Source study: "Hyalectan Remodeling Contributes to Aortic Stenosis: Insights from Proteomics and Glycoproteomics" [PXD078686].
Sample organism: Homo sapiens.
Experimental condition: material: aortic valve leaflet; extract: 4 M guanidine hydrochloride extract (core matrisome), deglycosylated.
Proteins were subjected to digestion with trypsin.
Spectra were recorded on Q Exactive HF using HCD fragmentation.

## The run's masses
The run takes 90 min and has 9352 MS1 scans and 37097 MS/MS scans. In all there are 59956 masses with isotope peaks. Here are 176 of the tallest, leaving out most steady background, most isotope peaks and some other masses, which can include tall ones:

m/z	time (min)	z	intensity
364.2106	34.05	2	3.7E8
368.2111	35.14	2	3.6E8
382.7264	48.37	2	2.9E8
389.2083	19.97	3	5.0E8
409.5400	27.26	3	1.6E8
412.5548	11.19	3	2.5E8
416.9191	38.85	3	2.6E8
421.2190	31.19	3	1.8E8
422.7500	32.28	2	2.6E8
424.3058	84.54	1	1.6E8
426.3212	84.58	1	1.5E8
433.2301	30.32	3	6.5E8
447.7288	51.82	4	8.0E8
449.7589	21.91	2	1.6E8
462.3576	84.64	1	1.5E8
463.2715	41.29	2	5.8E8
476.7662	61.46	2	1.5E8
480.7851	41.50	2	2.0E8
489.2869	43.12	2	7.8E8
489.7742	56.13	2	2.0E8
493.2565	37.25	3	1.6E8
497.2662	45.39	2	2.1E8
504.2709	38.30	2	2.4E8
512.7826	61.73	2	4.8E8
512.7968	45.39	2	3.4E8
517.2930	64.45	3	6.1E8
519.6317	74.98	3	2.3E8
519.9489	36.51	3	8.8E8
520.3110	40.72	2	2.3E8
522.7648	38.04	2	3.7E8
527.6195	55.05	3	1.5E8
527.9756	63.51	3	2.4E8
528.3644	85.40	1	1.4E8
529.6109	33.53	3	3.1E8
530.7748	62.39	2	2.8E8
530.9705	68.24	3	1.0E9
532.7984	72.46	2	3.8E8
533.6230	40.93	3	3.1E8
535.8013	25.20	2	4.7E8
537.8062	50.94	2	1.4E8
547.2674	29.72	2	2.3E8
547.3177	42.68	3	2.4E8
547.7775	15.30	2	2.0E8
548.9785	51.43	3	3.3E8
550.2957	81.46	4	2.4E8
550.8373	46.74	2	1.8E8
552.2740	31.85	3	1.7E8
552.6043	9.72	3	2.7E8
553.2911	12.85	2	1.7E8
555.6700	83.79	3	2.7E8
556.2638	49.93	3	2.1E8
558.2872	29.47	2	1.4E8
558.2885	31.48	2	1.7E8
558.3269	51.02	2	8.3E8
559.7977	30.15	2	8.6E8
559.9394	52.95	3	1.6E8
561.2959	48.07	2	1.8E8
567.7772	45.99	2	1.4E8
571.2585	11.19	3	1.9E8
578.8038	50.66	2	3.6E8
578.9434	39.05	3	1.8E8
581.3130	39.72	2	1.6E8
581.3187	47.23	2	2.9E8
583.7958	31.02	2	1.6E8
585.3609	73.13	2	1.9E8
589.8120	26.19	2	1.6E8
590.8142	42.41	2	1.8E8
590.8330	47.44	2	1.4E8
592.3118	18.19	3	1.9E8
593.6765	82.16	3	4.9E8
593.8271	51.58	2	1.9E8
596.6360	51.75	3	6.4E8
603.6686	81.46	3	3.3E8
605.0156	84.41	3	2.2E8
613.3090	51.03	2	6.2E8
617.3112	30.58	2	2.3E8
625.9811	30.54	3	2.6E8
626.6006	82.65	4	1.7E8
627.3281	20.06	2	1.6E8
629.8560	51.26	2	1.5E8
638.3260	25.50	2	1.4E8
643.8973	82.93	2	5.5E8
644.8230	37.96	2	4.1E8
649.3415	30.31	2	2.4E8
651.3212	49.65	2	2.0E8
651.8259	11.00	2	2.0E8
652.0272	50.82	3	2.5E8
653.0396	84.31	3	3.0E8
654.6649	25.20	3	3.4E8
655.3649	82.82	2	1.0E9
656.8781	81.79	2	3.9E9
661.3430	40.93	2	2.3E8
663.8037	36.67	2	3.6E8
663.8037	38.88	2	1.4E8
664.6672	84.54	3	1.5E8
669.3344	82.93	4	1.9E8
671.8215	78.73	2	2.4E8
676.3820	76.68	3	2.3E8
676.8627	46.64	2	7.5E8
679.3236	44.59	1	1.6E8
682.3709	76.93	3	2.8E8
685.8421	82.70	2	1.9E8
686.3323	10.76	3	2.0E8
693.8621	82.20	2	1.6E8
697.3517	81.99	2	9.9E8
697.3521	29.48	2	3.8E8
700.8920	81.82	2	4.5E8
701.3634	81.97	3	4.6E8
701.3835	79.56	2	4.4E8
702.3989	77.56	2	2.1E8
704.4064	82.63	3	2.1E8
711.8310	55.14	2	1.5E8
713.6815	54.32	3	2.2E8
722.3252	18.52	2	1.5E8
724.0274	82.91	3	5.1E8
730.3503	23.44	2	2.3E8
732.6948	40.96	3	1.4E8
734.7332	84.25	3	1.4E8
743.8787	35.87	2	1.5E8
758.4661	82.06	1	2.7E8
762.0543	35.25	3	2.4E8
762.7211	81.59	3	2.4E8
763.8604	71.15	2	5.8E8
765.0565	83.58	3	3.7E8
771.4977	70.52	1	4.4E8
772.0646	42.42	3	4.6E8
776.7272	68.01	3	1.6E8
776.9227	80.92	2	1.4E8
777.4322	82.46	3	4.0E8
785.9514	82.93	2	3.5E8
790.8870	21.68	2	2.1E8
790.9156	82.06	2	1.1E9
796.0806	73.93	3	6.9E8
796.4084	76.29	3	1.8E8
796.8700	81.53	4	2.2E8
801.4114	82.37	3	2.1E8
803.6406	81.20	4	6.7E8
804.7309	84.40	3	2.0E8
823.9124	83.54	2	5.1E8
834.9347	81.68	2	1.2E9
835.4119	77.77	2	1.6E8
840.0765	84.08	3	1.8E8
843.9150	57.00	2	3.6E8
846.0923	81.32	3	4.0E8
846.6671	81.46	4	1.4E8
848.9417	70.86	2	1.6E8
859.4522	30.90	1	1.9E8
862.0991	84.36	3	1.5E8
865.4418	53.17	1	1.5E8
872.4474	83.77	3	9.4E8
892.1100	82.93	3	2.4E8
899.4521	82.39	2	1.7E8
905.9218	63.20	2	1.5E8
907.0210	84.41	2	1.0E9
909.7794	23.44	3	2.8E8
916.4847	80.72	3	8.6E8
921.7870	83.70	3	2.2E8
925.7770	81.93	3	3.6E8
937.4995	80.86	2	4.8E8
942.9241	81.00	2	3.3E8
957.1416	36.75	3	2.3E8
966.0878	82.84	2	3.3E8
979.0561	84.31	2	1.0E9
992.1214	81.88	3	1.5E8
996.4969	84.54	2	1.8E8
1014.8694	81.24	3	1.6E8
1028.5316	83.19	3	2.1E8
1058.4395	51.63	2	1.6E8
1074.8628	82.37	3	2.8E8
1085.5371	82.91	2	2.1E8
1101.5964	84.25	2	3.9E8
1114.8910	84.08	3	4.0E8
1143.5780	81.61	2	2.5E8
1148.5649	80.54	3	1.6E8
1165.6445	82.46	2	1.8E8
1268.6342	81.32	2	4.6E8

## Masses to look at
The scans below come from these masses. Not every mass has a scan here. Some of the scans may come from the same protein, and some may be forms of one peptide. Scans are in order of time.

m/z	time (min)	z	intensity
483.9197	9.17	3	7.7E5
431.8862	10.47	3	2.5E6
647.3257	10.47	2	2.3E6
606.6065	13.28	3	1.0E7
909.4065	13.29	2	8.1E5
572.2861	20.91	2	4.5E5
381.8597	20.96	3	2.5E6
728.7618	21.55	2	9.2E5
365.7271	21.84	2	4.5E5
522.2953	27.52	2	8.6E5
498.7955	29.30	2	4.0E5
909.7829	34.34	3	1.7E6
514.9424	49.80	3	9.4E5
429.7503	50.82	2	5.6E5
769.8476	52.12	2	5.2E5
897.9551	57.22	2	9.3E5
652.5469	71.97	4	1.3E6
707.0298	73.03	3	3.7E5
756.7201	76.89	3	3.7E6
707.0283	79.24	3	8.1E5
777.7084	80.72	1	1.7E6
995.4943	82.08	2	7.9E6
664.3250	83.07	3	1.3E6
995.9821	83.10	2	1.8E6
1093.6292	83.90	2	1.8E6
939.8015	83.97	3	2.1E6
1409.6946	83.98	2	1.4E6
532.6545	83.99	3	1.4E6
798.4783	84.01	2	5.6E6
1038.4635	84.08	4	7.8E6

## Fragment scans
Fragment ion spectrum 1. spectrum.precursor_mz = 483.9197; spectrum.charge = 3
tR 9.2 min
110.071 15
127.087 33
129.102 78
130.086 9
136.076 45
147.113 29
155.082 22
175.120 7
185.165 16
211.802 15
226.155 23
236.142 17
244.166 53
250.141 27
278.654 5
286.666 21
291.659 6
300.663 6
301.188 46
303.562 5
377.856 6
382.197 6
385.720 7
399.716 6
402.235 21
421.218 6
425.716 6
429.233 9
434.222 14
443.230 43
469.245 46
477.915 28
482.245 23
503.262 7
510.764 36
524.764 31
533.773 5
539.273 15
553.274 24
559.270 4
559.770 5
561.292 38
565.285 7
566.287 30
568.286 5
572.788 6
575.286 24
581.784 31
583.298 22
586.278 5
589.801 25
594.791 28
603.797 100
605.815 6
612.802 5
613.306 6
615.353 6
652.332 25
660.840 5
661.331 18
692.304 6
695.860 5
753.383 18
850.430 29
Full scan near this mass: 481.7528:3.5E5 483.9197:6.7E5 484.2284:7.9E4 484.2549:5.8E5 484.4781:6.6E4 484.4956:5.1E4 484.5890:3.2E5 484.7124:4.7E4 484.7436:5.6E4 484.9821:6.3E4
Peptide: RRGETPTSYTGPK (99%)
From: MAM domain-containing protein 2 (MAMDC2, Q7Z304)
Peak identities: 127.087 = int. GP-CO | 129.102 = y(1)-H2O | 130.086 = y(1)-NH3 | 136.076 = Y immonium | 147.113 = y(1) | 155.082 = int. GP | 226.155 = y(2)-H2O | 244.166 = y(2) | 250.141 = b(4) 2+ | 291.659 = b(5)-H2O 2+ | 300.663 = b(5) 2+ | 301.188 = y(3) | 399.716 = b(7) 2+ | 402.235 = y(4) | 425.716 = y(8) 2+ | 434.222 = b(8)-H2O 2+ | 443.230 = b(8) 2+ | 477.915 = precursor-H2O 3+ | 482.245 = b(4)-NH3 | 524.764 = b(9) 2+ | 566.287 = b(10)-H2O 2+ | 575.286 = b(10) 2+ | 583.298 = b(5)-NH3 | 594.791 = b(11)-H2O 2+ | 603.797 = b(11) 2+ | 652.332 = y(6) | 753.383 = y(7) | 850.430 = y(8)

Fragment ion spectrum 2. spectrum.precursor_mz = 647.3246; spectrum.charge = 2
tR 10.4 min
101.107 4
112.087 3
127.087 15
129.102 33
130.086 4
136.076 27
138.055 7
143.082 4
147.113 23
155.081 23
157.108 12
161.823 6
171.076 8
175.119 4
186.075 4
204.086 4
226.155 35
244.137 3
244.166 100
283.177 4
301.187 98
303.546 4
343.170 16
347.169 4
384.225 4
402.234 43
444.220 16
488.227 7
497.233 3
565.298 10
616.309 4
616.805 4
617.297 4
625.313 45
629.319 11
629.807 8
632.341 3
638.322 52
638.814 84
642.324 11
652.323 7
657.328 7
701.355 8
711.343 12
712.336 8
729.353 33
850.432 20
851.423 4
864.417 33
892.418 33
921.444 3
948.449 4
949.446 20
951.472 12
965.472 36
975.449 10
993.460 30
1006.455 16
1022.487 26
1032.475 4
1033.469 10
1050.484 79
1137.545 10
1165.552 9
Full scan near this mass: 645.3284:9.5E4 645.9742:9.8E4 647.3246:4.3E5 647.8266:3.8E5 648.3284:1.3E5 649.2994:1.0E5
Against scan 1, the neutral mass is about 156.10 Da lighter. The peaks in common include scan 1's y(1), y(2), y(3), y(4), y(6) and y(8). Shifted by that mass, divided by the ion's charge: scan 1's b(10) 2+ to 497.233 (b(9) 2+ here).
Peptide: RGETPTSYTGPK (99%)
From: MAM domain-containing protein 2 (MAMDC2, Q7Z304)
Peak identities: 101.107 = K immonium | 112.087 = R-NH3 immonium | 127.087 = int. GP-CO | 129.102 = y(1)-H2O | 130.086 = y(1)-NH3 | 136.076 = Y immonium | 147.113 = y(1) | 155.081 = int. GP | 226.155 = y(2)-H2O | 244.166 = y(2) | 283.177 = y(3)-H2O | 301.187 = y(3) | 343.170 = b(3) | 384.225 = y(4)-H2O | 402.234 = y(4) | 444.220 = b(4) | 488.227 = b(9)-H2O 2+ | 497.233 = b(9) 2+ | 565.298 = y(5) | 638.322 = precursor-H2O 2+ | 638.814 = precursor-NH3 2+ | 642.324 = b(6) | 652.323 = y(6) | 701.355 = a(7) | 711.343 = b(7)-H2O | 712.336 = b(7)-NH3 | 729.353 = b(7) | 850.432 = y(8) | 864.417 = a(8) | 892.418 = b(8) | 951.472 = y(9) | 965.472 = a(9) | 975.449 = b(9)-H2O | 993.460 = b(9) | 1022.487 = a(10) | 1032.475 = b(10)-H2O | 1033.469 = b(10)-NH3 | 1050.484 = b(10) | 1137.545 = y(11)

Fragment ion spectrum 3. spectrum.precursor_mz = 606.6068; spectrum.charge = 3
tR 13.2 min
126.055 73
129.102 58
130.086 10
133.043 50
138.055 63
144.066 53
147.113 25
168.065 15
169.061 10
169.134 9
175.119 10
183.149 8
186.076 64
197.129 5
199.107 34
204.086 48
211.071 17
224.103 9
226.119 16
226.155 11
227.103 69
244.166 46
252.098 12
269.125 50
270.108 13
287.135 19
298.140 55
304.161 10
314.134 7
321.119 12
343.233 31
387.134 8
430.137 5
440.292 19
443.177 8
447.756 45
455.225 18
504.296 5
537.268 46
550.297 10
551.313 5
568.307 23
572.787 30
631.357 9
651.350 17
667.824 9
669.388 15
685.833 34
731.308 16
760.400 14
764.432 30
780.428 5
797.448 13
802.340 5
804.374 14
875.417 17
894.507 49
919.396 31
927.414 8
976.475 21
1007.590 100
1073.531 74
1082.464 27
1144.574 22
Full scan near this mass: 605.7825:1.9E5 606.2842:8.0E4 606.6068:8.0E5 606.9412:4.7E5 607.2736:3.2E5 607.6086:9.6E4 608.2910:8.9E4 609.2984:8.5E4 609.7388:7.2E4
Peptide: EGTC[Carbamidomethyl]PEAPTDEC[Carbamidomethyl]KPVK (98%)
From: Serotransferrin (TF, P02787)
Peak identities: 129.102 = y(1)-H2O | 130.086 = y(1)-NH3 | 133.043 = C(cam) immonium | 147.113 = y(1) | 169.061 = b(2)-H2O | 270.108 = b(3)-H2O | 298.140 = int. PEA | 314.134 = int. PTD | 343.233 = y(3) | 387.134 = int. C[Carbamidomethyl]PE | 430.137 = b(4)-H2O | 443.177 = int. PTDE | 537.268 = y(9) 2+ | 572.787 = y(10) 2+ | 631.357 = y(5) | 685.833 = y(12) 2+ | 760.400 = y(6) | 976.475 = y(8) | 1073.531 = y(9) | 1144.574 = y(10)

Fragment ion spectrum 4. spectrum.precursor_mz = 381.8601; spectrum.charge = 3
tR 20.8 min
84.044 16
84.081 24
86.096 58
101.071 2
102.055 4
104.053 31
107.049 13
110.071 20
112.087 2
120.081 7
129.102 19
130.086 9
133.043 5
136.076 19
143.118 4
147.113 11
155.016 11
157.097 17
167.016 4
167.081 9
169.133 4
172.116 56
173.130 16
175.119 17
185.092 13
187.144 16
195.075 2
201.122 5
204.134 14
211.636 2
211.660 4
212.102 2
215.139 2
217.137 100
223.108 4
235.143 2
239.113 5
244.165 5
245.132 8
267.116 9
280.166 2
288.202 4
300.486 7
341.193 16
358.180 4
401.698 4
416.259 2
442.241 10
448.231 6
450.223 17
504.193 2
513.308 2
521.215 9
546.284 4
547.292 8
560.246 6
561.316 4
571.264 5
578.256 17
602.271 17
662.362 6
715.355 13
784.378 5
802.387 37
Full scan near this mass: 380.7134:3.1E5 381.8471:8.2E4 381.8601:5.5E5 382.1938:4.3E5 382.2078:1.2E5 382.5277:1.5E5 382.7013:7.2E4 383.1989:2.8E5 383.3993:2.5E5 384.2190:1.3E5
Peptide: MIPSLC[Carbamidomethyl]THGK (99%)
From: Fibrillin-1 (FBN1, P35555)
Peak identities: 84.081 = K-NH3 immonium | 86.096 = L/I immonium | 104.053 = M immonium | 110.071 = H immonium | 129.102 = y(1)-H2O | 130.086 = y(1)-NH3 | 133.043 = C(cam) immonium | 147.113 = y(1) | 157.097 = int. PS-CO | 167.081 = int. PS-H2O | 173.130 = int. SL-CO | 185.092 = int. PS | 201.122 = int. SL | 204.134 = y(2) | 217.137 = a(2) | 239.113 = int. TH | 245.132 = b(2) | 300.486 = y(8) 3+ | 341.193 = y(3) | 358.180 = y(6) 2+ | 401.698 = y(7) 2+ | 442.241 = y(4) | 450.223 = y(8) 2+ | 602.271 = y(5) | 715.355 = y(6) | 784.378 = y(7)-H2O | 802.387 = y(7)

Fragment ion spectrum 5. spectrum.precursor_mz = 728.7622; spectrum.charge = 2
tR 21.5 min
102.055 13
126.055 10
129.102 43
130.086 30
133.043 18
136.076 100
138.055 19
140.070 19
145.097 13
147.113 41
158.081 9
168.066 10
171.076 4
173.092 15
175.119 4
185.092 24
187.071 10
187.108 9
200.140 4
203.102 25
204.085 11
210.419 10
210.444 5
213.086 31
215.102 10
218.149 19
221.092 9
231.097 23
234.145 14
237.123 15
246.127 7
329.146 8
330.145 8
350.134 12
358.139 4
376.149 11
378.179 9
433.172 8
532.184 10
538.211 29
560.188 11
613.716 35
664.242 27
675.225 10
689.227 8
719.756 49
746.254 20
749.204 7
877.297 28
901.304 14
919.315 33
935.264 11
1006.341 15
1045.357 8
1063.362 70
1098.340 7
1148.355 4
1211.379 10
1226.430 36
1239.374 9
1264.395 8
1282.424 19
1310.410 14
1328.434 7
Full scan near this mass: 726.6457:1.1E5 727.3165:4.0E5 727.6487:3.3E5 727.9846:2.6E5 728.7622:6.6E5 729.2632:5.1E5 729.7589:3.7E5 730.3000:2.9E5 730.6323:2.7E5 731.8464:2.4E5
Peptide: not identified

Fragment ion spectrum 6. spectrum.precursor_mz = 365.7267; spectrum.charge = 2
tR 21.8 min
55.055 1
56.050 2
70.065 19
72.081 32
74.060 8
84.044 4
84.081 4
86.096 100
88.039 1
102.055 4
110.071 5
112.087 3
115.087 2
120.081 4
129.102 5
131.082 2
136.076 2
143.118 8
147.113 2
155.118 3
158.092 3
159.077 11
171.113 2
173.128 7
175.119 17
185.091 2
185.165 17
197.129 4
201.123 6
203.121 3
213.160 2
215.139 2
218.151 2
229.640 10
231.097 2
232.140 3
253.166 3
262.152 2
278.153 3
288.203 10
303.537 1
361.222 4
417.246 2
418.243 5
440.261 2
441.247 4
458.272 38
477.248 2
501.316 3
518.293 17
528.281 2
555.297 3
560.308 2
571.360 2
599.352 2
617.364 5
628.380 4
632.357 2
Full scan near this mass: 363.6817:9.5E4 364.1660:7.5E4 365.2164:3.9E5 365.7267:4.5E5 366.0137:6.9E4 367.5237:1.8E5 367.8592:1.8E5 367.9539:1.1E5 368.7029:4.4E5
Peptide: TLNAIAK (30%)
Peak identities: 74.060 = a(1) | 84.081 = K-NH3 immonium | 86.096 = L/I immonium | 129.102 = y(1)-H2O | 147.113 = y(1) | 197.129 = b(2)-H2O | 201.123 = y(2)-NH3 | 215.139 = b(2) | 218.151 = y(2)

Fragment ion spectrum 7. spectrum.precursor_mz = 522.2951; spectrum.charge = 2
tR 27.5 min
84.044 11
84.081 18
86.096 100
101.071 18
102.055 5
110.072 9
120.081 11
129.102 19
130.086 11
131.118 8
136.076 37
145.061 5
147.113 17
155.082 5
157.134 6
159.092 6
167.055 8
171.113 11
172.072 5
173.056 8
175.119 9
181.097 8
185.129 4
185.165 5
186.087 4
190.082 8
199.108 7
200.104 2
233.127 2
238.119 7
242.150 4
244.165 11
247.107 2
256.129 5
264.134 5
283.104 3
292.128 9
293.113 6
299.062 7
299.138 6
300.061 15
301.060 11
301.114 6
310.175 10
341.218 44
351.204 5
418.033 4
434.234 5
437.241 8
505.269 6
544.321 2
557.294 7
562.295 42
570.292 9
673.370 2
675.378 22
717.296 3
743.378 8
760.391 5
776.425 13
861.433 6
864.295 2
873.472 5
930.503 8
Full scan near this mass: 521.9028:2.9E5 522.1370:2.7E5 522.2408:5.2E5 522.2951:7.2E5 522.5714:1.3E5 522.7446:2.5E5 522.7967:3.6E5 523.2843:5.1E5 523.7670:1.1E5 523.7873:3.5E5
Peptide: LGPTLGAGTTR (99%)
From: Soluble scavenger receptor cysteine-rich domain-containing protein SSC5D (SSC5D, A1L4H1)
Peak identities: 86.096 = L/I immonium | 171.113 = b(2) | 175.119 = y(1) | 186.087 = int. GAG | 238.119 = int. GPT-H2O | 242.150 = int. LGA | 256.129 = int. GPT | 351.204 = b(4)-H2O | 434.234 = y(4) | 437.241 = y(9) 2+ | 505.269 = y(5) | 562.295 = y(6) | 675.378 = y(7) | 776.425 = y(8) | 873.472 = y(9) | 930.503 = y(10)

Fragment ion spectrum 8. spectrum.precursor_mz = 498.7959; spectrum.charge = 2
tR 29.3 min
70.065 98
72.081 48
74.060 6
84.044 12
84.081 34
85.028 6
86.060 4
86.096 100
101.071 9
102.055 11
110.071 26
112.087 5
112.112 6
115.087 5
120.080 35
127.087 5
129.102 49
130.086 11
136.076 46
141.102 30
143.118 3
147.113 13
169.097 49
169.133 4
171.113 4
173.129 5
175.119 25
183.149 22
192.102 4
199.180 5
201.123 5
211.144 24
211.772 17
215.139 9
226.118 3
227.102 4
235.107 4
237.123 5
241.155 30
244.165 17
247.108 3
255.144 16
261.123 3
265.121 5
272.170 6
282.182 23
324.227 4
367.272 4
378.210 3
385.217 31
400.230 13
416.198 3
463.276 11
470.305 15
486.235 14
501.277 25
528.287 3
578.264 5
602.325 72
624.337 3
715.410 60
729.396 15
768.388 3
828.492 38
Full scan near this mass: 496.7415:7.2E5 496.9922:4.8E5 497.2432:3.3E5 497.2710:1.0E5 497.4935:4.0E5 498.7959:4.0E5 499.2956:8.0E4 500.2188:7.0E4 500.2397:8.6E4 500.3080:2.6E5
Peptide: APLLTTGAPR (99%)
From: Soluble scavenger receptor cysteine-rich domain-containing protein SSC5D (SSC5D, A1L4H1)
Peak identities: 70.065 = P immonium | 74.060 = T immonium | 86.096 = L/I immonium | 112.087 = R-NH3 immonium | 141.102 = a(2) | 169.097 = b(2) | 175.119 = y(1) | 183.149 = int. PL-CO | 211.144 = int. PL | 215.139 = int. LT | 226.118 = int. GAP | 255.144 = y(2)-NH3 | 272.170 = y(2) | 282.182 = b(3) | 324.227 = int. PLL | 400.230 = y(4) | 463.276 = y(9) 2+ | 501.277 = y(5) | 602.325 = y(6) | 715.410 = y(7) | 828.492 = y(8)

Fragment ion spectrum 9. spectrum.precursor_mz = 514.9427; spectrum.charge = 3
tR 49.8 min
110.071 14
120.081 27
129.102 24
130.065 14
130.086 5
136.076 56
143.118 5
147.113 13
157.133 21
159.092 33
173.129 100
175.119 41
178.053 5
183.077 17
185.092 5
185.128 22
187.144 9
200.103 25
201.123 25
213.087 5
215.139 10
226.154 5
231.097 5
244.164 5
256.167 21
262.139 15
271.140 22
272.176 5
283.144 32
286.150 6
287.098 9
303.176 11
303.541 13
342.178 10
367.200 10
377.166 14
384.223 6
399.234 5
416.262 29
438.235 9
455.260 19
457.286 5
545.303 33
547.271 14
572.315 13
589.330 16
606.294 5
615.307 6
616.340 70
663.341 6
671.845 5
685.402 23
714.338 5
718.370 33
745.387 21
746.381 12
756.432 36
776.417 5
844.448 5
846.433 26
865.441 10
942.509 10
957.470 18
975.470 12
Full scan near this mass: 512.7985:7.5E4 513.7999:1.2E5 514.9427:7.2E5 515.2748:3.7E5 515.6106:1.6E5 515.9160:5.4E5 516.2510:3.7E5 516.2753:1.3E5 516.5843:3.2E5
Peptide: AQALAIETEAELQR (99%)
From: Major vault protein (MVP, Q14764)
Peak identities: 175.119 = y(1) | 183.077 = b(2)-NH3 | 200.103 = b(2) | 256.167 = int. ALA | 271.140 = b(3) | 286.150 = y(2)-NH3 | 303.176 = y(2) | 367.200 = b(4)-NH3 | 384.223 = b(4) | 399.234 = y(3)-NH3 | 416.262 = y(3) | 438.235 = b(5)-NH3 | 455.260 = b(5) | 545.303 = y(4) | 616.340 = y(5) | 745.387 = y(6) | 846.433 = y(7) | 957.470 = y(8)-H2O | 975.470 = y(8)

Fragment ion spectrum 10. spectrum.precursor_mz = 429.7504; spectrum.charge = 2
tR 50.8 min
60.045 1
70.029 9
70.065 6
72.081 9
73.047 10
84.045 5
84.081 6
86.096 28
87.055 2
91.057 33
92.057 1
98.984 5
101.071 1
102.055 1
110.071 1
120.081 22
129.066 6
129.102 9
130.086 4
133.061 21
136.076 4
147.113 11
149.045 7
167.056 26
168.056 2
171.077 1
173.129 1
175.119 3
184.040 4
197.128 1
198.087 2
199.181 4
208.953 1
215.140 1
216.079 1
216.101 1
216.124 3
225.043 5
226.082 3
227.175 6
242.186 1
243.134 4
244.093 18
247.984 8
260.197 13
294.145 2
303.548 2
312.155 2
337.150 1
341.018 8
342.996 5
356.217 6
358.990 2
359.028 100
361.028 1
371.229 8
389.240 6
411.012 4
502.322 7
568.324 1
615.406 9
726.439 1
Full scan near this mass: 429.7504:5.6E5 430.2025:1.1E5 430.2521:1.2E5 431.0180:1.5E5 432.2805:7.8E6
Peptide: QDLLELK (65%) or NELLEIK (30%)
Different peptides fit this precursor.
From: Dynein regulatory complex protein 9 (IQCG, Q9H095), if the peptide is right
Peak identities under the best match: 84.045 = E-H2O immonium | 84.081 = K-NH3 immonium | 86.096 = L/I immonium | 101.071 = a(1) | 102.055 = E immonium | 129.102 = y(1)-H2O | 130.086 = y(1)-NH3 | 147.113 = y(1) | 216.101 = a(2) | 226.082 = b(2)-H2O | 242.186 = y(2)-H2O | 244.093 = b(2) | 260.197 = y(2) | 356.217 = int. LLE | 371.229 = y(3)-H2O | 389.240 = y(3) | 502.322 = y(4) | 615.406 = y(5)

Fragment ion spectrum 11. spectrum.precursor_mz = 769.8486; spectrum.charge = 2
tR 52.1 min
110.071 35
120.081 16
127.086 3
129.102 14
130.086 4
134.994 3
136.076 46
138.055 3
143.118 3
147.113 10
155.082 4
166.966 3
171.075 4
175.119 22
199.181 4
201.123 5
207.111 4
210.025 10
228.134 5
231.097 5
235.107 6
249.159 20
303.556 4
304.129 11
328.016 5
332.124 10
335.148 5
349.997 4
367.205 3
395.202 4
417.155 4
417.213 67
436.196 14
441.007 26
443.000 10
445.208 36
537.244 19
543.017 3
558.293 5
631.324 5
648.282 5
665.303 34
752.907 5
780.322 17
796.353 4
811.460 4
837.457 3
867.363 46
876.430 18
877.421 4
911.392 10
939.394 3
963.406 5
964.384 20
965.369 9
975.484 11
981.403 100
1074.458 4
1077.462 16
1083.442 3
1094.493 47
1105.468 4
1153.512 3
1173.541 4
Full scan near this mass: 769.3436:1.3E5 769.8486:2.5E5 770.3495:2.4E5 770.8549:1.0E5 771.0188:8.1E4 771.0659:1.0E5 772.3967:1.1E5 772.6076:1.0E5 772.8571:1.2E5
Peptide: [Gln->pyro-Glu]-QGYILNSDQTTC[Carbamidomethyl]R (99%)
From: Matrilin-2 (MATN2, O00339)
Peak identities: 136.076 = Y immonium | 175.119 = y(1) | 228.134 = int. LN | 304.129 = a(3) | 332.124 = b(3) | 335.148 = y(2) | 417.213 = a(4) | 436.196 = y(3) | 445.208 = b(4) | 537.244 = y(4) | 558.293 = b(5) | 648.282 = y(5)-NH3 | 665.303 = y(5) | 867.363 = y(7) | 964.384 = y(8)-NH3 | 981.403 = y(8) | 1077.462 = y(9)-NH3 | 1094.493 = y(9)

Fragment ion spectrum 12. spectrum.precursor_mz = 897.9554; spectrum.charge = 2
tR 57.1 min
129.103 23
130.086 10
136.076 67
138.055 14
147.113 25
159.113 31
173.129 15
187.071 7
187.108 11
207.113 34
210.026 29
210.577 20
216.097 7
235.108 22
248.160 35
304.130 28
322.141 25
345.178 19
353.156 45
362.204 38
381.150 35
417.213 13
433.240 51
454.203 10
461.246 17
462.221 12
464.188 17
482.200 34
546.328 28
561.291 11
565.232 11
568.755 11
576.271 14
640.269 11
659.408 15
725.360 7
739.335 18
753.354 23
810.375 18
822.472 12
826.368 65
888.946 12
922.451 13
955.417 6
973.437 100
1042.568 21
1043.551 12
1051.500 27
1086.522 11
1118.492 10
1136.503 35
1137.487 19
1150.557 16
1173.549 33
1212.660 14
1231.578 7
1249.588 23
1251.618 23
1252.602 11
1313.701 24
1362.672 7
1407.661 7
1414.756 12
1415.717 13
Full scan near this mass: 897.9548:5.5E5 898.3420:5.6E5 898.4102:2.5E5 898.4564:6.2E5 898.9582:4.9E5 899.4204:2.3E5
Peptide: AGDHTTGLGYYLLANTK (99%)
From: MAM domain-containing protein 2 (MAMDC2, Q7Z304)
Peak identities: 129.103 = y(1)-H2O | 130.086 = y(1)-NH3 | 136.076 = Y immonium | 147.113 = y(1) | 216.097 = a(3) | 248.160 = y(2) | 345.178 = y(3)-NH3 | 353.156 = a(4) | 362.204 = y(3) | 381.150 = b(4) | 433.240 = y(4) | 454.203 = a(5) | 464.188 = b(5)-H2O | 482.200 = b(5) | 546.328 = y(5) | 565.232 = b(6)-H2O | 568.755 = b(11) 2+ | 640.269 = b(7) | 659.408 = y(6) | 725.360 = a(8) | 753.354 = b(8) | 810.375 = b(9) | 822.472 = y(7) | 888.946 = precursor-H2O 2+ | 973.437 = b(10) | 1118.492 = b(11)-H2O | 1136.503 = b(11) | 1212.660 = y(11) | 1231.578 = b(12)-H2O | 1249.588 = b(12) | 1313.701 = y(12) | 1362.672 = b(13) | 1414.756 = y(13)

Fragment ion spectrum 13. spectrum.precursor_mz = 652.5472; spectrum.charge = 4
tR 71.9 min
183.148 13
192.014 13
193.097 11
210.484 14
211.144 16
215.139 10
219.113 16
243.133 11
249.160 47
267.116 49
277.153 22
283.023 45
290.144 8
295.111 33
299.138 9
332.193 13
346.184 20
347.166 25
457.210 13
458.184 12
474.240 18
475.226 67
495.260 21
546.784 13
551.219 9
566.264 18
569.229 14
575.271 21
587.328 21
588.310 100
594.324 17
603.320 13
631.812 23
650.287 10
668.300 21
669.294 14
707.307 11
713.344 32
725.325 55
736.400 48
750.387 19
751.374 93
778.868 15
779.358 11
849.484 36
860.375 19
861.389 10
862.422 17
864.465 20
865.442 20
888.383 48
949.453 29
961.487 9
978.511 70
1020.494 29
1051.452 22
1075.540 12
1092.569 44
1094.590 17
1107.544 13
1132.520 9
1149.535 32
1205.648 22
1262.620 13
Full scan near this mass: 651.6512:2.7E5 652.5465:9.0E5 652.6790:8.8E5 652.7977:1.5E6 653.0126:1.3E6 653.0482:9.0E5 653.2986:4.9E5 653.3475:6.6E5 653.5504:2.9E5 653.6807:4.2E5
Peptide: GDHTTGVGYYMYIEASHMVYGQK (99%)
From: MAM domain-containing protein 2 (MAMDC2, Q7Z304)
Peak identities: 332.193 = y(3) | 475.226 = y(8) 2+ | 495.260 = y(4) | 551.219 = b(6)-H2O | 566.264 = y(10)-H2O 2+ | 569.229 = b(6) | 575.271 = y(10) 2+ | 594.324 = y(5) | 631.812 = y(11) 2+ | 650.287 = b(7)-H2O | 668.300 = b(7) | 707.307 = b(8)-H2O | 713.344 = y(12) 2+ | 725.325 = b(8) | 778.868 = y(13) 2+ | 862.422 = y(7) | 888.383 = b(9) | 949.453 = y(8) | 1020.494 = y(9) | 1051.452 = b(10) | 1132.520 = y(10)-NH3 | 1149.535 = y(10) | 1262.620 = y(11)

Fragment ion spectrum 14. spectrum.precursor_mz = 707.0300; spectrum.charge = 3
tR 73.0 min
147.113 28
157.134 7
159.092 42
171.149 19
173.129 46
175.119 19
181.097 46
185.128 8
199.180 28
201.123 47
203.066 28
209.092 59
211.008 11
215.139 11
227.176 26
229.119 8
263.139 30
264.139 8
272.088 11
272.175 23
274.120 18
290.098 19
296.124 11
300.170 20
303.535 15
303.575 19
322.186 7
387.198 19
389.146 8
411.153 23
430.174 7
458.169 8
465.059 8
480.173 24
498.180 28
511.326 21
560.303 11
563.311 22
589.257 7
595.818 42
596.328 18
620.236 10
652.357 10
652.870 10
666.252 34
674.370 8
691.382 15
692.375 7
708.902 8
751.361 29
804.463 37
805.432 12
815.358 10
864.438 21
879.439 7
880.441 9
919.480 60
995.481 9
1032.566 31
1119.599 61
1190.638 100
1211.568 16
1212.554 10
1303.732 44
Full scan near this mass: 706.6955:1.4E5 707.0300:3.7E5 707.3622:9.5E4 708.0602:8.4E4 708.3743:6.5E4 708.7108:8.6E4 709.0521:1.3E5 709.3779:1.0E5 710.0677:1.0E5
Peptide: EPSDSWLIASLDLQNSSKK via the M+1 peak (99%)
From: MAM domain-containing protein 2 (MAMDC2, Q7Z304)
Peak identities: 147.113 = y(1) | 157.134 = int. IA-CO | 159.092 = W immonium | 173.129 = int. SL-CO | 185.128 = int. IA | 199.180 = int. LI-CO | 201.123 = int. SL | 203.066 = int. SD | 209.092 = b(2)-H2O | 227.176 = int. LI | 229.119 = int. LD | 272.088 = int. SDS-H2O | 272.175 = int. WL-CO | 274.120 = int. SW | 290.098 = int. SDS | 296.124 = b(3)-H2O | 300.170 = int. WL | 389.146 = int. DSW | 411.153 = b(4)-H2O | 498.180 = b(5)-H2O | 560.303 = y(10) 2+ | 563.311 = y(5) | 595.818 = y(11) 2+ | 652.357 = y(12) 2+ | 691.382 = y(6) | 708.902 = y(13) 2+ | 804.463 = y(7) | 815.358 = b(7) | 919.480 = y(8) | 1032.566 = y(9) | 1119.599 = y(10) | 1190.638 = y(11) | 1303.732 = y(12)

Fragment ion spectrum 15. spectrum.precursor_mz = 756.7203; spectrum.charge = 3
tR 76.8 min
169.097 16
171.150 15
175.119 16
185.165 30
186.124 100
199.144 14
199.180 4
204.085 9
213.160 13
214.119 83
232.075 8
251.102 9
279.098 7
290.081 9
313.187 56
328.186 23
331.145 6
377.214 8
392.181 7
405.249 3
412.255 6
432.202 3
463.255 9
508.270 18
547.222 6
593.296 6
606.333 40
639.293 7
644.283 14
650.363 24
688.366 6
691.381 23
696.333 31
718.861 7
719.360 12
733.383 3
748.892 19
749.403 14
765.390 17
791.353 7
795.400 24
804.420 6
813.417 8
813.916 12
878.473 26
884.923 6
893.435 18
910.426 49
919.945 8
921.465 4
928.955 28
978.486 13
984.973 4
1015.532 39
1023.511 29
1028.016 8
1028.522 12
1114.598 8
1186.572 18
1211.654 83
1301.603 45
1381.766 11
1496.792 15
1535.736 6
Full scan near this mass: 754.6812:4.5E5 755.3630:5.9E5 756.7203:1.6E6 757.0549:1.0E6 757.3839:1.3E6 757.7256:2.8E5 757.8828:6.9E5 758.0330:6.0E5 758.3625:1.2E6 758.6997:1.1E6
Peptide: NVVVAC[Carbamidomethyl]EN[Deamidated]GLPVHLDQSIFR (99%)
From: Angiogenin (ANG, P03950)
Peak identities: 171.150 = int. VV-CO | 175.119 = y(1) | 186.124 = a(2) | 199.144 = int. VV | 214.119 = b(2) | 232.075 = int. AC[Carbamidomethyl] | 290.081 = int. C[Carbamidomethyl]E | 313.187 = b(3) | 331.145 = int. VAC[Carbamidomethyl] | 412.255 = b(4) | 508.270 = y(8) 2+ | 606.333 = y(10) 2+ | 650.363 = y(5) | 691.381 = y(12) 2+ | 748.892 = y(13) 2+ | 765.390 = y(6) | 804.420 = y(14)-H2O 2+ | 813.417 = y(14) 2+ | 813.916 = y(14) 2+ isotope | 878.473 = y(7) | 884.923 = y(15)-NH3 2+ | 893.435 = y(15) 2+ | 919.945 = y(16)-H2O 2+ | 928.955 = y(16) 2+ | 978.486 = y(17) 2+ | 1015.532 = y(8) | 1028.016 = y(18) 2+ | 1028.522 = y(18) 2+ isotope | 1114.598 = y(9) | 1211.654 = y(10) | 1381.766 = y(12) | 1496.792 = y(13)

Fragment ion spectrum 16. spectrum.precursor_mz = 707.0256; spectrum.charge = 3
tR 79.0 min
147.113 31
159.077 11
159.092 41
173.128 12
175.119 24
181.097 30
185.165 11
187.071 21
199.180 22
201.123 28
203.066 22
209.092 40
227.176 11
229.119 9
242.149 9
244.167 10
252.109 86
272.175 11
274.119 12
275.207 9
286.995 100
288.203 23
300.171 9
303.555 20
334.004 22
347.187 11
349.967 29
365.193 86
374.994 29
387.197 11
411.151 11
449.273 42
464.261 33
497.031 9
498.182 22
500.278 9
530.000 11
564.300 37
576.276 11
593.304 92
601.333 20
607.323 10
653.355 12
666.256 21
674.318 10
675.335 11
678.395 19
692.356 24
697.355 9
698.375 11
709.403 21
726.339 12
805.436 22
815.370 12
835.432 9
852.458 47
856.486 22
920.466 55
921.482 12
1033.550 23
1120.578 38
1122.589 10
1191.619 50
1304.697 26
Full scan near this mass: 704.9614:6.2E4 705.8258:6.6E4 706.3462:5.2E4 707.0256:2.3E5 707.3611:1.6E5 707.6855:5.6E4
Peptide: EPSDSWLIASLDLQN[Deamidated]SSKK (99%)
From: MAM domain-containing protein 2 (MAMDC2, Q7Z304)
Peak identities: 147.113 = y(1) | 159.092 = W immonium | 209.092 = b(2)-H2O | 275.207 = y(2) | 411.151 = b(4)-H2O | 449.273 = y(4) | 498.182 = b(5)-H2O | 564.300 = y(5) | 675.335 = y(6)-NH3 | 692.356 = y(6) | 709.403 = y(13) 2+ | 805.436 = y(7) | 815.370 = b(7) | 920.466 = y(8) | 1033.550 = y(9) | 1120.578 = y(10) | 1191.619 = y(11) | 1304.697 = y(12)

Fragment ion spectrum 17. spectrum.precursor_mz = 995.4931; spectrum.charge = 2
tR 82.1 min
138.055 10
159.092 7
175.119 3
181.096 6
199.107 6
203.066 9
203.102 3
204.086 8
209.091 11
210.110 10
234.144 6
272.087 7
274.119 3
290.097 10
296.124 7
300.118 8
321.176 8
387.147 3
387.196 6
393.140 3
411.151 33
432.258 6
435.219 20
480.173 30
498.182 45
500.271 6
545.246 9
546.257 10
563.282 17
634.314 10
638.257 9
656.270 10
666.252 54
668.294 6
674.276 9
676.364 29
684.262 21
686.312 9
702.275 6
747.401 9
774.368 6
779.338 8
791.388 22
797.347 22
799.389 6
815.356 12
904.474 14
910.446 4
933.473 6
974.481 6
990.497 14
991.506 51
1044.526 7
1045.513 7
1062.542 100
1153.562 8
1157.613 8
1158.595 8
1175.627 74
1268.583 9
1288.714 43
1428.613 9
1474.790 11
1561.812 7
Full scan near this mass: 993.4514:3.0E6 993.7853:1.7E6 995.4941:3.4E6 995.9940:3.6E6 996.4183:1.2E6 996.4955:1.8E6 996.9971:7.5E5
Against scan 16, this peptide measures about 129.08 Da lighter. Recurring here: scan 16's b(7). Moved by the same mass: that scan's y(5) to 435.219 (y(4) here), y(6) to 563.282 (y(5) here), y(7) to 676.364 (y(6) here), y(8) to 791.388 (y(7) here), y(9) to 904.474 (y(8) here).
Peptide: EPSDSWLIASLDLQNSSK (99%)
From: MAM domain-containing protein 2 (MAMDC2, Q7Z304)
Peak identities: 159.092 = W immonium | 199.107 = a(2) | 203.066 = int. SD | 209.091 = b(2)-H2O | 234.144 = y(2) | 272.087 = int. SDS-H2O | 274.119 = int. SW | 290.097 = int. SDS | 296.124 = b(3)-H2O | 300.118 = int. PSD | 321.176 = y(3) | 411.151 = b(4)-H2O | 435.219 = y(4) | 498.182 = b(5)-H2O | 546.257 = y(5)-NH3 | 563.282 = y(5) | 674.276 = a(6) | 676.364 = y(6) | 684.262 = b(6)-H2O | 686.312 = int. PSDSWL | 702.275 = b(6) | 774.368 = y(7)-NH3 | 791.388 = y(7) | 797.347 = b(7)-H2O | 815.356 = b(7) | 904.474 = y(8) | 974.481 = y(9)-NH3 | 991.506 = y(9) | 1044.526 = y(10)-H2O | 1045.513 = y(10)-NH3 | 1062.542 = y(10) | 1157.613 = y(11)-H2O | 1158.595 = y(11)-NH3 | 1175.627 = y(11) | 1288.714 = y(12) | 1474.790 = y(13) | 1561.812 = y(14)

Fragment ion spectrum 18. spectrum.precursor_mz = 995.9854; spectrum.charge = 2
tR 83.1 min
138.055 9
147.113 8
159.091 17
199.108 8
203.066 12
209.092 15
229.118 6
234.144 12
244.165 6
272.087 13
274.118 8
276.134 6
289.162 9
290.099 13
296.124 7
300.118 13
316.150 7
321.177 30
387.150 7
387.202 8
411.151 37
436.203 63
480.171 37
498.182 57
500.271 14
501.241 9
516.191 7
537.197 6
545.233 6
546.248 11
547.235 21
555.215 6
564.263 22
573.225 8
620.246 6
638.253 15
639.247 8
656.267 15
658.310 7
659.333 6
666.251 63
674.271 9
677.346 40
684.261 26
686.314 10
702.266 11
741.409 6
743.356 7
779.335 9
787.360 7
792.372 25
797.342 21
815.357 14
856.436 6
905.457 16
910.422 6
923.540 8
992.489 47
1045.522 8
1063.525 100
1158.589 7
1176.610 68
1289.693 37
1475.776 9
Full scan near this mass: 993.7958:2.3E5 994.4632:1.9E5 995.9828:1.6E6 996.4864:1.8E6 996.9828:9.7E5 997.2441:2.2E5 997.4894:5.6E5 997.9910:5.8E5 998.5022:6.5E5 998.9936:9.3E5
Against scan 17, the neutral mass is about 0.98 Da heavier. Shared peaks include that scan's b(6), b(7), y(2) and y(3). Moved by the same mass: that scan's y(4) to 436.203, y(5) to 564.263, y(6) to 677.346, y(7) to 792.372, y(8) to 905.457.
Peptide: EPSDSWLIASLDLQN[Deamidated]SSK (99%)
From: MAM domain-containing protein 2 (MAMDC2, Q7Z304)
Peak identities: 147.113 = y(1) | 159.091 = W immonium | 199.108 = a(2) | 203.066 = int. SD | 209.092 = b(2)-H2O | 229.118 = int. LD | 234.144 = y(2) | 272.087 = int. SDS-H2O | 274.118 = int. SW | 290.099 = int. SDS | 296.124 = b(3)-H2O | 300.118 = int. PSD | 316.150 = int. SLD | 321.177 = y(3) | 387.150 = int. PSDS | 387.202 = int. SWL | 411.151 = b(4)-H2O | 436.203 = y(4) | 498.182 = b(5)-H2O | 516.191 = b(5) | 546.248 = y(5)-H2O | 547.235 = y(5)-NH3 | 564.263 = y(5) | 573.225 = int. PSDSW | 659.333 = y(6)-H2O | 677.346 = y(6) | 684.261 = b(6)-H2O | 686.314 = int. PSDSWL | 702.266 = b(6) | 787.360 = a(7) | 792.372 = y(7) | 797.342 = b(7)-H2O | 815.357 = b(7) | 905.457 = y(8) | 910.422 = b(8)-H2O | 992.489 = y(9) | 1045.522 = y(10)-H2O | 1063.525 = y(10) | 1158.589 = y(11)-H2O | 1176.610 = y(11) | 1289.693 = y(12) | 1475.776 = y(13)

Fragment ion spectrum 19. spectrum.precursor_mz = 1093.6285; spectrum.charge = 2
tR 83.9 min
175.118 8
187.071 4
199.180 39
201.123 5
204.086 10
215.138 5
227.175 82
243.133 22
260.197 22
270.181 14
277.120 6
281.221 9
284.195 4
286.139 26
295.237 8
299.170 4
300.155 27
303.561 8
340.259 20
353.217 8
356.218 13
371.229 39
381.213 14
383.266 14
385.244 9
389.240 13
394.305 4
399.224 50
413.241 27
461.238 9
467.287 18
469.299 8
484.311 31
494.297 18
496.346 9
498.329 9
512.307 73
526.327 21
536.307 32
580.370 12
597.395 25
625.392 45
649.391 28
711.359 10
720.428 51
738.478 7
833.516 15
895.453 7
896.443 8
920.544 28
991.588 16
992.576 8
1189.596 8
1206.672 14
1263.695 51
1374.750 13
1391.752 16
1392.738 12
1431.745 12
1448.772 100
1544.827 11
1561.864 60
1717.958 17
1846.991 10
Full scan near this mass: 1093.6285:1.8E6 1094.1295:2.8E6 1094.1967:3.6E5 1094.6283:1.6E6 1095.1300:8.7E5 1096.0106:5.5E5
Peptide: ILIEGVLGQGNTASIALFEIK (99%)
From: MAM domain-containing protein 2 (MAMDC2, Q7Z304)
Peak identities: 187.071 = int. EG | 199.180 = a(2) | 201.123 = int. SI | 215.138 = int. IE-CO | 227.175 = b(2) | 243.133 = int. IE | 260.197 = y(2) | 270.181 = int. GVL | 277.120 = int. FE | 286.139 = int. EGV | 299.170 = int. LGQ | 300.155 = int. IEG | 340.259 = b(3) | 356.218 = int. LIE | 371.229 = y(3)-H2O | 385.244 = int. SIAL | 389.240 = y(3) | 399.224 = int. IEGV | 413.241 = int. LIEG | 461.238 = int. ALFE | 469.299 = b(4) | 498.329 = a(5) | 526.327 = b(5) | 536.307 = y(4) | 597.395 = a(6) | 625.392 = b(6) | 649.391 = y(5) | 720.428 = y(6) | 738.478 = b(7) | 833.516 = y(7) | 920.544 = y(8) | 991.588 = y(9) | 1206.672 = y(11) | 1263.695 = y(12) | 1391.752 = y(13) | 1431.745 = y(14)-NH3 | 1448.772 = y(14) | 1544.827 = y(15)-NH3 | 1561.864 = y(15) | 1717.958 = y(17) | 1846.991 = y(18)

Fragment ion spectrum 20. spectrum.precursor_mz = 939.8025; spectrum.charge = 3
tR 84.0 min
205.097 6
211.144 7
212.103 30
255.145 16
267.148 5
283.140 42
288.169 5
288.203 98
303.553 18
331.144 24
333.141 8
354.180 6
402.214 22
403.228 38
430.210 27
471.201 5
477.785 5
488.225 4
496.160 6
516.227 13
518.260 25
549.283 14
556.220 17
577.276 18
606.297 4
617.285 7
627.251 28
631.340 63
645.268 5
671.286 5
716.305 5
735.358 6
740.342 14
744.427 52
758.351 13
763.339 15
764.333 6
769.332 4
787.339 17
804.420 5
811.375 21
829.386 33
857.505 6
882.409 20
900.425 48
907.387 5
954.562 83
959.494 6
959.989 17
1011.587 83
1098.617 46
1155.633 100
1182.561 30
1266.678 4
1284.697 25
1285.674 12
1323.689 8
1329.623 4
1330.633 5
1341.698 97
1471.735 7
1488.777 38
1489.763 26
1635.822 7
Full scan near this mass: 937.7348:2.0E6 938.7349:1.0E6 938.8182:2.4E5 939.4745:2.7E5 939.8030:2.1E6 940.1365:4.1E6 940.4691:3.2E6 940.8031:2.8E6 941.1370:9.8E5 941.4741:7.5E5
Peptide: ELGC[Carbamidomethyl]GGALAAPGGAFFGEGSGPIILDDLR (99%)
From: Soluble scavenger receptor cysteine-rich domain-containing protein SSC5D (SSC5D, A1L4H1)
Peak identities: 205.097 = int. FG | 211.144 = int. PI | 212.103 = int. PGG | 283.140 = int. APGG | 288.203 = y(2) | 331.144 = int. LGC[Carbamidomethyl] | 403.228 = y(3) | 430.210 = int. PGGAF | 477.785 = y(8) 2+ | 518.260 = y(4) | 556.220 = b(6)-H2O | 577.276 = int. PGGAFF | 627.251 = b(7)-H2O | 631.340 = y(5) | 645.268 = b(7) | 740.342 = b(8)-H2O | 744.427 = y(6) | 758.351 = b(8) | 811.375 = b(9)-H2O | 829.386 = b(9) | 857.505 = y(7) | 882.409 = b(10)-H2O | 900.425 = b(10) | 954.562 = y(8) | 959.494 = y(19) 2+ | 1011.587 = y(9) | 1098.617 = y(10) | 1155.633 = y(11) | 1182.561 = b(14) | 1266.678 = y(12)-H2O | 1284.697 = y(12) | 1323.689 = y(13)-H2O | 1329.623 = b(15) | 1330.633 = b(15) isotope | 1341.698 = y(13) | 1471.735 = y(14)-NH3 | 1488.777 = y(14) | 1635.822 = y(15)

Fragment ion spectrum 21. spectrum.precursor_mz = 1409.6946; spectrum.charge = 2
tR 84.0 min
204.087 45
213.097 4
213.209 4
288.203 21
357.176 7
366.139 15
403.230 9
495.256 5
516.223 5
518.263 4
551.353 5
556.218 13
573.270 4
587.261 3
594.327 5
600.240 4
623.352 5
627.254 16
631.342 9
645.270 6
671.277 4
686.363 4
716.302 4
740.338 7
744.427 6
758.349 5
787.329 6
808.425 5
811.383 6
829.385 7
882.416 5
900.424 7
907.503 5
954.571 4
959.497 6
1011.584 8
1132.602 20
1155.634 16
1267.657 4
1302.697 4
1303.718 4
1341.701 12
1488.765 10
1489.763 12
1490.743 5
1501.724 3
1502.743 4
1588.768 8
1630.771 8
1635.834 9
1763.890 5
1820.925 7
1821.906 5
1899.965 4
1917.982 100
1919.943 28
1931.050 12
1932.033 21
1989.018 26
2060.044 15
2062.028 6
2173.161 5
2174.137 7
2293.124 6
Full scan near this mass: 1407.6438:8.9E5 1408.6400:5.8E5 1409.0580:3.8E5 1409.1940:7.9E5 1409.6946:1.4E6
Peptide: ELGC[Carbamidomethyl]GGALAAPGGAFFGEGSGPIILDDLR via the M+1 peak (99%)
From: Soluble scavenger receptor cysteine-rich domain-containing protein SSC5D (SSC5D, A1L4H1)
Peak identities: 288.203 = y(2) | 403.230 = y(3) | 518.263 = y(4) | 556.218 = b(6)-H2O | 627.254 = b(7)-H2O | 631.342 = y(5) | 645.270 = b(7) | 740.338 = b(8)-H2O | 744.427 = y(6) | 758.349 = b(8) | 811.383 = b(9)-H2O | 829.385 = b(9) | 882.416 = b(10)-H2O | 900.424 = b(10) | 954.571 = y(8) | 959.497 = y(19) 2+ | 1011.584 = y(9) | 1155.634 = y(11) | 1267.657 = y(12)-NH3 | 1341.701 = y(13) | 1488.765 = y(14) | 1489.763 = y(14) isotope | 1635.834 = y(15) | 1763.890 = y(17) | 1820.925 = y(18) | 1899.965 = y(19)-H2O | 1917.982 = y(19) | 1989.018 = y(20) | 2060.044 = y(21) | 2173.161 = y(22)

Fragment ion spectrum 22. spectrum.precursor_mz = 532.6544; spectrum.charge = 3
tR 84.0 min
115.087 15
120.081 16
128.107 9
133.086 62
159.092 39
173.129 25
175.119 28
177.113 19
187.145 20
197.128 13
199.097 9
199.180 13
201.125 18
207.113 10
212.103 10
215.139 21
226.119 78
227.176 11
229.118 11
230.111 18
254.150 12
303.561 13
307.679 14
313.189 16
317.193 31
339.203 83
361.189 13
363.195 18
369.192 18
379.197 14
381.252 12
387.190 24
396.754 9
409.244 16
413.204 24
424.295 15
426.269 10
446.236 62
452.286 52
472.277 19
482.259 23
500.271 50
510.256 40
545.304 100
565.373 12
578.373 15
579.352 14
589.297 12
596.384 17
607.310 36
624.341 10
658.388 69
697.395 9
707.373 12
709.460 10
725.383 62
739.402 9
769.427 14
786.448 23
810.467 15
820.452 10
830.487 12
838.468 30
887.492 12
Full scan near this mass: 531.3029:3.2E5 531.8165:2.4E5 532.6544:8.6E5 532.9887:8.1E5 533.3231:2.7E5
Peptide: QALLLGLTQLVEAAR (99%)
From: Soluble scavenger receptor cysteine-rich domain-containing protein SSC5D (SSC5D, A1L4H1)
Peak identities: 175.119 = y(1) | 313.189 = b(3) | 317.193 = y(3) | 409.244 = b(4)-NH3 | 426.269 = b(4) | 446.236 = y(4) | 545.304 = y(5) | 578.373 = b(6)-H2O | 579.352 = b(6)-NH3 | 596.384 = b(6) | 658.388 = y(6) | 709.460 = b(7) | 769.427 = y(7)-NH3 | 786.448 = y(7) | 887.492 = y(8)

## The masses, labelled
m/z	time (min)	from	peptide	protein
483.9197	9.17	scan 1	RRGETPTSYTGPK	MAMDC2
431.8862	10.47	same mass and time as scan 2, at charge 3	RGETPTSYTGPK	MAMDC2
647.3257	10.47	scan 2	RGETPTSYTGPK	MAMDC2
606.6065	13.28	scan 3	EGTC[Carbamidomethyl]PEAPTDEC[Carbamidomethyl]KPVK	TF
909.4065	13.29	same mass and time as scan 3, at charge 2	EGTC[Carbamidomethyl]PEAPTDEC[Carbamidomethyl]KPVK	TF
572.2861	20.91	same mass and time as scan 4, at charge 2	MIPSLC[Carbamidomethyl]THGK	FBN1
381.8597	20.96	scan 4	MIPSLC[Carbamidomethyl]THGK	FBN1
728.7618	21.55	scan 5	no label	-
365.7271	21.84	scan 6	TLNAIAK (only a guess)	-
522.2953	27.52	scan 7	LGPTLGAGTTR	SSC5D
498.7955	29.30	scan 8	APLLTTGAPR	SSC5D
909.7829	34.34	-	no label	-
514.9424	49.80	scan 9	AQALAIETEAELQR	MVP
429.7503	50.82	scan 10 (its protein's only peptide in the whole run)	QDLLELK (uncertain)	IQCG, if the peptide is right (rests on one peptide)
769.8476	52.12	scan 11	[Gln->pyro-Glu]-QGYILNSDQTTC[Carbamidomethyl]R	MATN2
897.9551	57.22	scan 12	AGDHTTGLGYYLLANTK	MAMDC2
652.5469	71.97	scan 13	GDHTTGVGYYMYIEASHMVYGQK	MAMDC2
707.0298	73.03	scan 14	EPSDSWLIASLDLQNSSKK via the M+1 peak	MAMDC2
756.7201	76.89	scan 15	NVVVAC[Carbamidomethyl]EN[Deamidated]GLPVHLDQSIFR	ANG
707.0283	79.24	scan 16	EPSDSWLIASLDLQN[Deamidated]SSKK	MAMDC2
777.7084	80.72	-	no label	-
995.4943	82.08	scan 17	EPSDSWLIASLDLQNSSK	MAMDC2
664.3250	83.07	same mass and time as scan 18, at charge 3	EPSDSWLIASLDLQN[Deamidated]SSK	MAMDC2
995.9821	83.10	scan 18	EPSDSWLIASLDLQN[Deamidated]SSK	MAMDC2
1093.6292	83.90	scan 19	ILIEGVLGQGNTASIALFEIK	MAMDC2
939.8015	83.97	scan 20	ELGC[Carbamidomethyl]GGALAAPGGAFFGEGSGPIILDDLR	SSC5D
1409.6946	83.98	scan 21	ELGC[Carbamidomethyl]GGALAAPGGAFFGEGSGPIILDDLR via the M+1 peak	SSC5D
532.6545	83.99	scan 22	QALLLGLTQLVEAAR	SSC5D
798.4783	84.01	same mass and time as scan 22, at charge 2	QALLLGLTQLVEAAR	SSC5D
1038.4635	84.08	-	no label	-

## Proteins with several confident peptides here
- Scans 1, 2, 12, 13, 14, 16, 17, 18 and 19: 7 peptides of MAM domain-containing protein 2 (MAMDC2, Q7Z304). These scans cover residues 120-138, 141-161, 372-388 and 531-566 of its 686 residues.
- Scans 7, 8, 20, 21 and 22: 4 peptides of Soluble scavenger receptor cysteine-rich domain-containing protein SSC5D (SSC5D, A1L4H1). These scans cover residues 185-194, 344-372, 958-968 and 1519-1533 of its 1573 residues.